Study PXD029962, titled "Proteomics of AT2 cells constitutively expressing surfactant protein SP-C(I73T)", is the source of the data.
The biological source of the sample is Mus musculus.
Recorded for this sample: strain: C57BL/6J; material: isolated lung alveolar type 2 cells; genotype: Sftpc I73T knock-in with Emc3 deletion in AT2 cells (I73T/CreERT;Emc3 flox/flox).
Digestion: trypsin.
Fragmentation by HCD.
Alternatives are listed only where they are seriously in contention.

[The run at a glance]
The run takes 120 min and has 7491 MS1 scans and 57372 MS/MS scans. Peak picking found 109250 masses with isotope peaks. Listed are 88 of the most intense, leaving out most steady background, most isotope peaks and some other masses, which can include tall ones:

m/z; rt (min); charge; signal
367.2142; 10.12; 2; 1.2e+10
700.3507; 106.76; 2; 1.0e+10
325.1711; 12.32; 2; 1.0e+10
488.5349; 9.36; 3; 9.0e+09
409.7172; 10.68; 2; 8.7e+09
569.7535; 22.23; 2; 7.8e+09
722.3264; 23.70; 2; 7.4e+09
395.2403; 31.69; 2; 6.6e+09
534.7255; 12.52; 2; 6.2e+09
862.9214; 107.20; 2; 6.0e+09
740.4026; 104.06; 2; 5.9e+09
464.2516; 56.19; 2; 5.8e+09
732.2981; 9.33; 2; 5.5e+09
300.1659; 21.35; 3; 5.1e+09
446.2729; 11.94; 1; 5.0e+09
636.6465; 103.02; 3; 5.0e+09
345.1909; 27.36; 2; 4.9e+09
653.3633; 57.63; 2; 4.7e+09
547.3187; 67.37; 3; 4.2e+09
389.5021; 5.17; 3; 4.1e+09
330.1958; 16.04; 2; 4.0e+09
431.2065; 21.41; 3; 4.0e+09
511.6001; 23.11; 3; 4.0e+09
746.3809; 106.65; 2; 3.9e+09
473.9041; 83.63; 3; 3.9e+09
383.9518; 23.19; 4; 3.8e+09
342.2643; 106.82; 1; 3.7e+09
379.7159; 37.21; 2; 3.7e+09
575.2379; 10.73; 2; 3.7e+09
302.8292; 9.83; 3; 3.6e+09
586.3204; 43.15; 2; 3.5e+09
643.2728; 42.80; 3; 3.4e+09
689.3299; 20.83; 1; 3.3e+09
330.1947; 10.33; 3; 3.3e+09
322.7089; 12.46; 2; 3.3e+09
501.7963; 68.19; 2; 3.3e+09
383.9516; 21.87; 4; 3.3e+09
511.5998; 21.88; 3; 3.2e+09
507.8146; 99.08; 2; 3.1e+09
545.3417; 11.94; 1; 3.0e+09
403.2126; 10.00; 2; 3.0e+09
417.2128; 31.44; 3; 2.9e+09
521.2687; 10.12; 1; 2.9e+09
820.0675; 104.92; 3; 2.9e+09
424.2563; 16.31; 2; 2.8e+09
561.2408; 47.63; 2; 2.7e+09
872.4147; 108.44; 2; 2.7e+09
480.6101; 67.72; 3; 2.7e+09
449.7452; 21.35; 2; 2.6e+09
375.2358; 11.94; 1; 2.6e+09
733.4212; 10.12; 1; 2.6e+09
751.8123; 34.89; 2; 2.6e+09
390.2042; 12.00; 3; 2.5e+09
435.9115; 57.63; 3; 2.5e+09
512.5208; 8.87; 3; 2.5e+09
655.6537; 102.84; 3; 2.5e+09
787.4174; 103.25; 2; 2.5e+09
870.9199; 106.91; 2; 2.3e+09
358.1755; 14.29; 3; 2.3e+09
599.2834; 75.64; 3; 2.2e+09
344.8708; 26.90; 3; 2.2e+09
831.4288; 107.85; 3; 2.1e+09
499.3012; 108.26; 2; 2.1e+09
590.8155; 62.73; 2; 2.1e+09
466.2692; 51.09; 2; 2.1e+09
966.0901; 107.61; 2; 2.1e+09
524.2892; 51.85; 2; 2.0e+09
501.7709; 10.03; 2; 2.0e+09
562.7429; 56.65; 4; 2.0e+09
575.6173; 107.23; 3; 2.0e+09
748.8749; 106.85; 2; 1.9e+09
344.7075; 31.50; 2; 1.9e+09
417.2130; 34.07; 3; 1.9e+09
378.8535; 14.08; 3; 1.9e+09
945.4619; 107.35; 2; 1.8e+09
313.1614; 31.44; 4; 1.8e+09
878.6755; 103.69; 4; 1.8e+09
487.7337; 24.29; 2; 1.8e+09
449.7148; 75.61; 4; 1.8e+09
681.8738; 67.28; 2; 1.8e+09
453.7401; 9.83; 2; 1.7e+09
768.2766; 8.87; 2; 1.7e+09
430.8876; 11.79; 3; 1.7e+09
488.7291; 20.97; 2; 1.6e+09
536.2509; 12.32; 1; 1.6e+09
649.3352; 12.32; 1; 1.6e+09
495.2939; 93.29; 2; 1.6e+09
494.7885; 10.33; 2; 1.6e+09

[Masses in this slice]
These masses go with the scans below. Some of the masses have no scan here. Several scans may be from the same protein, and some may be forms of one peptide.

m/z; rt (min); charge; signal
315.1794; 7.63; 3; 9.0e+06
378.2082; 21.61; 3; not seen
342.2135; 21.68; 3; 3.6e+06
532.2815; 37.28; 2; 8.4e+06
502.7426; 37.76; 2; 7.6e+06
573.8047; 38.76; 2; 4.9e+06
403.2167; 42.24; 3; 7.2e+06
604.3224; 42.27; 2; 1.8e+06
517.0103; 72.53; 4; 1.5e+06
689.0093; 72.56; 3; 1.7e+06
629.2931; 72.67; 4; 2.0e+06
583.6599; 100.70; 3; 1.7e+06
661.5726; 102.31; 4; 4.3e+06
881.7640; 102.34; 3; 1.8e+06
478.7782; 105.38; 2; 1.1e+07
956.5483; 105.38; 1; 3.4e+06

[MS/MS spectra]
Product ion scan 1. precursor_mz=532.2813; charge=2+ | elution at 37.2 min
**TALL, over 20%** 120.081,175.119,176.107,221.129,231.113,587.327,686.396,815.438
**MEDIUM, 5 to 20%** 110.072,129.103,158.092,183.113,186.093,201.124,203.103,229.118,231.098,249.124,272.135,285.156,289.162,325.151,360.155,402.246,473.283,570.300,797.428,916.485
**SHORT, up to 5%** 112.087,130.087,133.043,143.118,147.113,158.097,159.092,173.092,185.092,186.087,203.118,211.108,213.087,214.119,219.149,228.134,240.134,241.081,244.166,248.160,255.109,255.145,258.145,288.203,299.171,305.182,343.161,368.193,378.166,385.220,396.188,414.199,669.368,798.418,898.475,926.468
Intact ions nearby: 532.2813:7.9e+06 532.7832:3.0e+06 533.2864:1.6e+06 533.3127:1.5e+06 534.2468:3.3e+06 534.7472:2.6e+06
Annotation:
ion	m/z
y1+	175.119
y2+	289.162
y3+	402.246
y4+	473.283
y5+	587.327
y6+	686.396
y7+	815.438
y8+	916.485
b2+	249.124
b3+	378.166
y1-NH3+	158.092
y2-NH3+	272.135
y3-NH3+	385.220
y5-NH3+	570.300
y6-NH3+	669.368
y7-H2O+	797.428
y7-NH3+	798.418
y8-H2O+	898.475
b2-H2O+	231.113
b3-H2O+	360.155
a2+	221.129
int(NA)	186.087
int(EV-CO)	201.124
int(TE-CO)	203.103
int(EV-H2O)	211.108
int(TE-H2O)	213.087
int(VN)	214.119
int(IN)	228.134
int(EV)	229.118
int(TE)	231.098
int(VNA)	285.156
int(NAI)	299.171
int(EVN-H2O)	325.151
int(EVN)	343.161
int(EVNA)	414.199
immonium R-NH3	112.087
immonium F	120.081
Top hit: FTEVNAINR
Match confidence: 0.99

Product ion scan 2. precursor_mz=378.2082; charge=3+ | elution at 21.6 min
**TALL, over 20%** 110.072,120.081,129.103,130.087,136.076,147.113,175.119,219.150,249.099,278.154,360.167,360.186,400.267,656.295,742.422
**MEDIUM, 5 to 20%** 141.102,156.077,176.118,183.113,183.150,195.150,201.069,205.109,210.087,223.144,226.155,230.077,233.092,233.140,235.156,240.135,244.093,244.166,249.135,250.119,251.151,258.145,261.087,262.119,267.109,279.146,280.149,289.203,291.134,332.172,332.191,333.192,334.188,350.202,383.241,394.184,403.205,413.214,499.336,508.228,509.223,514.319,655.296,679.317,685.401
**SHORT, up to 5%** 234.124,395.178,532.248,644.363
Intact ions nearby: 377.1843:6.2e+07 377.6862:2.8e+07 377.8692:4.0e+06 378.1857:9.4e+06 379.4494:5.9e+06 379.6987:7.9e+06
Annotation:
ion	m/z
y1+	175.119
y3+	400.267
y4+	499.336
y6+	685.401
y7+	742.422
y3-NH3+	383.241
immonium Y	136.076
Top hit: INYGGEVPKR
Match confidence: 0.90

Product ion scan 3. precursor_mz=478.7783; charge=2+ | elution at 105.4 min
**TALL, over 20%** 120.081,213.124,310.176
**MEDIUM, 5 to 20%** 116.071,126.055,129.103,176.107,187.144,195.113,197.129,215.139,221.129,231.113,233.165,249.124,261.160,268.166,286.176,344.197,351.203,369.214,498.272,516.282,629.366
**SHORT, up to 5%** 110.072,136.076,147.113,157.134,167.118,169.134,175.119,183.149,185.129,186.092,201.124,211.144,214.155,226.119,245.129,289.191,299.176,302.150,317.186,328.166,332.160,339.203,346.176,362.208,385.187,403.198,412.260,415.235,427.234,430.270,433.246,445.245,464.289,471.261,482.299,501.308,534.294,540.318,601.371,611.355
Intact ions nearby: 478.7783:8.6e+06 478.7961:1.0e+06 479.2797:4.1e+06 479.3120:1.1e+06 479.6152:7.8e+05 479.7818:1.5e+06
Annotation:
ion	m/z
y1+	116.071
y2+	213.124
y3+	310.176
b2+	249.124
b3+	362.208
b4+	433.246
b5+	534.294
y2-H2O+	195.113
b2-H2O+	231.113
b3-H2O+	344.197
b4-H2O+	415.235
b5-H2O+	516.282
b6-H2O+	629.366
a2+	221.129
int(IA-CO)	157.134
int(LP-CO)	183.149
int(IA)	185.129
int(TI-CO)	187.144
int(TI-H2O)	197.129
int(LP)	211.144
int(TI)	215.139
int(TIA-H2O)	268.166
int(TIA)	286.176
immonium F	120.081
Top hit: FTIATLPPP
Match confidence: 0.99

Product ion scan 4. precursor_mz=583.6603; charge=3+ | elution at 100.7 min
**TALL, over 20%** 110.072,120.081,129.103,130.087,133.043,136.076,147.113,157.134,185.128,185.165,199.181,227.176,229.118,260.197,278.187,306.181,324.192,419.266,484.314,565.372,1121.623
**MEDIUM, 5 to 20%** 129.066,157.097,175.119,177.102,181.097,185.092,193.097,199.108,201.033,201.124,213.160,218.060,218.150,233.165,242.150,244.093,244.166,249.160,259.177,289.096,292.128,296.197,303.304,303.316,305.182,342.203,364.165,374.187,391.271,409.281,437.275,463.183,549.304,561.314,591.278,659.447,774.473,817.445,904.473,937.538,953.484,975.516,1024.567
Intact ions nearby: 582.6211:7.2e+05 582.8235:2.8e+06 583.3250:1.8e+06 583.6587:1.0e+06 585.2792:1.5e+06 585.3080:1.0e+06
Annotation:
ion	m/z
y1+	147.113
y2+	218.150
y3+	305.182
y6+	659.447
y7+	774.473
y8+	937.538
y9+	1024.567
y10+	1121.623
y10++	561.314
b2+	227.176
y1-H2O+	129.103
y1-NH3+	130.087
y2-NH3+	201.124
a2+	199.181
int(LAG)	242.150
int(AGC[+57.0215])	289.096
int(PSYD)	463.183
int(PSYDK)	591.278
immonium C(cam)	133.043
immonium Y	136.076
Top hit: ILLAGC[+57.0215]PSYDKLLSAK
Match confidence: 0.99

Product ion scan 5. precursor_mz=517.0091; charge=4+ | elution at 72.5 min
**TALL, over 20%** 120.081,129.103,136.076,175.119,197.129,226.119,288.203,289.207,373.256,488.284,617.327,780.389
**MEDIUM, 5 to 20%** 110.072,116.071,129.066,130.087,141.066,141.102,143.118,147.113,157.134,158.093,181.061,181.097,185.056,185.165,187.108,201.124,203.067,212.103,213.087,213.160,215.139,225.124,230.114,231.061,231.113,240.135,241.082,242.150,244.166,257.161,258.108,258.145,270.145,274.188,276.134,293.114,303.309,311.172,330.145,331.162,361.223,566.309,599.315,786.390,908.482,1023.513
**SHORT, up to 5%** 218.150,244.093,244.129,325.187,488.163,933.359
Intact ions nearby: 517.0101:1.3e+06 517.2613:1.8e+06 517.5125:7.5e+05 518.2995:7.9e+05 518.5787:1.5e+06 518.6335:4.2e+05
Annotation:
ion	m/z
y1+	175.119
y2+	274.188
y3+	373.256
y4+	488.284
y5+	617.327
y6+	780.389
y7+	908.482
y8+	1023.513
y1-NH3+	158.093
y2-NH3+	257.161
y5-H2O+	599.315
b2-H2O+	225.124
a2+	215.139
int(DDQE)	488.163
immonium Y	136.076
Top hit: ELDDQEKALDKYEDVVR
Match confidence: 0.99

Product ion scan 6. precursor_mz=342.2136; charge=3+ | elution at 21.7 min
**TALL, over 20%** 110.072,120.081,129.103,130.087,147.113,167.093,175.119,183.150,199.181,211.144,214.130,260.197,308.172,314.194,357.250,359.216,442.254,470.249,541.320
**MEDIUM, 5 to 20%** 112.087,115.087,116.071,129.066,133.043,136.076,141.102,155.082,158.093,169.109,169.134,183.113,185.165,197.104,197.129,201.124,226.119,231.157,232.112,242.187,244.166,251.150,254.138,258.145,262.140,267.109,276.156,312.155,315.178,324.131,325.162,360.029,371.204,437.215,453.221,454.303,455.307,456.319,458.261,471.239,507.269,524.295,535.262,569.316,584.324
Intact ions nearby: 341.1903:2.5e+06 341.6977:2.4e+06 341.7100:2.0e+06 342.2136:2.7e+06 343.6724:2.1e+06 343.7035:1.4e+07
Annotation:
ion	m/z
y1+	147.113
y2+	260.197
y3+	357.250
y4+	456.319
b2+	214.130
b4+	470.249
b5+	569.316
y1-H2O+	129.103
y1-NH3+	130.087
y2-H2O+	242.187
b2-NH3+	197.104
b3-NH3+	325.162
b4-NH3+	453.221
b5-H2O++	276.156
a3+	314.194
a4+	442.254
a5+	541.320
immonium R-NH3	112.087
Top hit: RGQQVVPLK
Match confidence: 0.99

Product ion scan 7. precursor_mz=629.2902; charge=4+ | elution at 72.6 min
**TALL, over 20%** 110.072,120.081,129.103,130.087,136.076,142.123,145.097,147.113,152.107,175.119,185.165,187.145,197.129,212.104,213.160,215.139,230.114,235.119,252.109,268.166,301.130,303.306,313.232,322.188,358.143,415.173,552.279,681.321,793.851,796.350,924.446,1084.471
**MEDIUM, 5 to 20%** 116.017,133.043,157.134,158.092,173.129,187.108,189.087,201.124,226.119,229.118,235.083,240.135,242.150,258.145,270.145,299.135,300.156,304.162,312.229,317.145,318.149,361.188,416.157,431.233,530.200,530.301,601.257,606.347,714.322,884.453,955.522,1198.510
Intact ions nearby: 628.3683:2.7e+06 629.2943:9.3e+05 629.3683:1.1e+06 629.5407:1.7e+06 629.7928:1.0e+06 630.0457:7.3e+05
Annotation:
ion	m/z
y1+	175.119
y2+	322.188
y3++	226.119
y4+	552.279
y5+	681.321
y6+	796.350
y7+	924.446
y8+	1084.471
y9+	1198.510
y13++	793.851
b2+	215.139
y1-NH3+	158.092
b2-H2O+	197.129
b3-H2O+	268.166
a2+	187.145
int(LD-CO)	201.124
int(NP)	212.104
int(LD)	229.118
int(HN)	252.109
int(NPS)	299.135
int(ALD)	300.156
int(YH)	301.130
int(YHN)	415.173
int(DYH)	416.157
int(DYHN)	530.200
immonium H	110.072
immonium F	120.081
immonium C(cam)	133.043
immonium Y	136.076
Top hit: LTALDYHNPSGFNC[+57.0215]KDETEFR
Match confidence: 0.99

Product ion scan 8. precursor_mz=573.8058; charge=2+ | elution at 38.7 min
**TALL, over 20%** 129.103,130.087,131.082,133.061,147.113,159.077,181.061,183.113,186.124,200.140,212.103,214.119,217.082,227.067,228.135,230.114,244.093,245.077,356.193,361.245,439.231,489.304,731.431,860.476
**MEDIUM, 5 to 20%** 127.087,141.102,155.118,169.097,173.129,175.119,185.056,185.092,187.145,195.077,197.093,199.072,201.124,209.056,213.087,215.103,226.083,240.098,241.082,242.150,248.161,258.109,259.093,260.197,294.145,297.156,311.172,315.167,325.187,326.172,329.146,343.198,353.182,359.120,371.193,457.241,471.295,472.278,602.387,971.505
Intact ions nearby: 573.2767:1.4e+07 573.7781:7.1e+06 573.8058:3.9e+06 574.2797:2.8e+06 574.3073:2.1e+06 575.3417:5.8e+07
Annotation:
ion	m/z
y1+	147.113
y2+	260.197
y3+	361.245
y4+	489.304
y5+	602.387
y6+	731.431
y7+	860.476
b2+	159.077
y1-H2O+	129.103
y1-NH3+	130.087
y4-H2O+	471.295
y4-NH3+	472.278
y8-NH3+	971.505
a2+	131.082
int(IQT-H2O)	325.187
int(AQE)	329.146
int(IQT)	343.198
int(EIQ-H2O)	353.182
int(EIQ)	371.193
Top hit: SAQEEIQTLK
Match confidence: 0.99

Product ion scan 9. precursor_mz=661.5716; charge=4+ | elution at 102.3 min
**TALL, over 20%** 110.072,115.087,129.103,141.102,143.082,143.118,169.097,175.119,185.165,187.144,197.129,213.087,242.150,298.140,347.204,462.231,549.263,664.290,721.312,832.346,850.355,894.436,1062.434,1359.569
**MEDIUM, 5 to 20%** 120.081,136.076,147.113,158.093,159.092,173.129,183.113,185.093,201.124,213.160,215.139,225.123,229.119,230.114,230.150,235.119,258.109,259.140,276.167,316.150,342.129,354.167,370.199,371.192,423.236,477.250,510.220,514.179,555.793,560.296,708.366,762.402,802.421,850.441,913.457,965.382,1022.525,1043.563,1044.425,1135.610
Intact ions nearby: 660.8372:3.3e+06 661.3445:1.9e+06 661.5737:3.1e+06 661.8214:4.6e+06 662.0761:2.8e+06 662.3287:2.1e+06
Annotation:
ion	m/z
y1+	175.119
y2+	276.167
y3+	347.204
y4+	462.231
y5+	549.263
y6+	664.290
y7+	721.312
y8+	850.355
y9+	965.382
y10+	1062.434
y13+	1359.569
b2+	143.082
b3+	242.150
y1-NH3+	158.093
y2-NH3+	259.140
y8-H2O+	832.346
y10-H2O+	1044.425
a2+	115.087
int(PA-CO)	141.102
int(PA)	169.097
int(PD-CO)	185.093
int(VL-CO)	185.165
int(PD)	213.087
int(VL)	213.160
int(QE-CO)	230.114
int(HP)	235.119
int(QE)	258.109
int(PAE)	298.140
int(EPD)	342.129
int(LQE)	371.192
int(LATH)	423.236
int(PAEPD)	510.220
int(PDEGD)	514.179
immonium H	110.072
Top hit: AAVLQELATHLHPAEPDEGDSDATR
Match confidence: 0.99

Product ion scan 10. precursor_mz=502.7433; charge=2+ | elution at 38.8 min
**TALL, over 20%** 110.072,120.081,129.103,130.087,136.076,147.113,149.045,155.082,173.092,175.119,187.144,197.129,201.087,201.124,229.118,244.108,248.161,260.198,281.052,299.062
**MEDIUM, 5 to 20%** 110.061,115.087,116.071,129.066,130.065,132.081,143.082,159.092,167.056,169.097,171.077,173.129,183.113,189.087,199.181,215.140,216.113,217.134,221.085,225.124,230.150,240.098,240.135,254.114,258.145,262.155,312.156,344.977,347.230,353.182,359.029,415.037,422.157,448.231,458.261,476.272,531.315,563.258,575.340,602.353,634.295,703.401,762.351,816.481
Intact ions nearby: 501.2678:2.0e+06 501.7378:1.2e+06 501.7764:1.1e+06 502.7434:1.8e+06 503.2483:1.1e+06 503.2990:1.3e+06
Annotation:
ion	m/z
y1+	175.119
y3+	448.231
y4+	563.258
y5+	634.295
y6+	762.351
b2-H2O+	225.124
b3-H2O+	353.182
a2+	215.140
immonium W	159.092
Top hit: EIQADSWR
Match confidence: 0.90

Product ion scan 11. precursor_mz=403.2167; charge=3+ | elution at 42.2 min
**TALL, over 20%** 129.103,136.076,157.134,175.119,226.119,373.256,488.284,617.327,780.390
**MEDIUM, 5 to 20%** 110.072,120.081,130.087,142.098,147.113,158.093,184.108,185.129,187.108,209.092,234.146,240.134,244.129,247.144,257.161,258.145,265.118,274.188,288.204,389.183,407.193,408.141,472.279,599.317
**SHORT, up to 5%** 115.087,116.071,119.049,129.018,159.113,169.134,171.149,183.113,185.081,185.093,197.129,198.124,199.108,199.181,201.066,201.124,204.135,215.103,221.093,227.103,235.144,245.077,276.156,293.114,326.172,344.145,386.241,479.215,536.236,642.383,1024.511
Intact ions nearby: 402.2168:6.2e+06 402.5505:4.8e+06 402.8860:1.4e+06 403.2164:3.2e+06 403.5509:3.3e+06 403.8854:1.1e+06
Relative to scan 5, the neutral mass is about 857.38 Da lighter. The peaks in common include that scan's y1+, y2+, y3+, y4+, y5+ and y6+.
Annotation:
ion	m/z
y1+	175.119
y2+	274.188
y3+	373.256
y4+	488.284
y5+	617.327
y6+	780.390
b2+	185.129
y1-NH3+	158.093
y2-NH3+	257.161
y5-H2O+	599.317
a2+	157.134
int(DV-CO)	187.108
int(DV)	215.103
int(DK)	244.129
int(ED)	245.077
int(YE-CO)	265.118
int(YE)	293.114
int(EDV)	344.145
int(DKY)	407.193
int(YED)	408.141
int(DKYE)	536.236
immonium Y	136.076
Top hit: ALDKYEDVVR
Match confidence: 0.99

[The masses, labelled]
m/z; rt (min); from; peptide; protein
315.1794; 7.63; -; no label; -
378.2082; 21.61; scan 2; INYGGEVPKR; Sec14l4
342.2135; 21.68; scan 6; RGQQVVPLK; Ppl
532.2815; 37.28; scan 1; FTEVNAINR; Ppl
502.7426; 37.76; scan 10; EIQADSWR; Syne2
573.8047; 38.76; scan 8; SAQEEIQTLK; Ppl
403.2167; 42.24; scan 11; ALDKYEDVVR; Ppl
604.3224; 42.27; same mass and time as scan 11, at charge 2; ALDKYEDVVR; Ppl
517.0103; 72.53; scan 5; ELDDQEKALDKYEDVVR; Ppl
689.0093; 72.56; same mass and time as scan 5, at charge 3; ELDDQEKALDKYEDVVR; Ppl
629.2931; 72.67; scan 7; LTALDYHNPSGFNC[+57.0215]KDETEFR; RTRAF
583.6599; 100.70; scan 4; ILLAGC[+57.0215]PSYDKLLSAK; Gne
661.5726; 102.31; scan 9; AAVLQELATHLHPAEPDEGDSDATR; Lratd2
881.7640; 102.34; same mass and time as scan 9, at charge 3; AAVLQELATHLHPAEPDEGDSDATR; Lratd2
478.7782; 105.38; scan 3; FTIATLPPP; Psmb6
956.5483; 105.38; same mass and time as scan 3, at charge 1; FTIATLPPP; Psmb6

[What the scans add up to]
- Scans 1, 5, 6, 8 and 11: 5 peptides of Periplakin (Ppl, Q9R269). These scans cover residues 361-377, 382-390, 844-852 and 913-922 of its 1755 residues.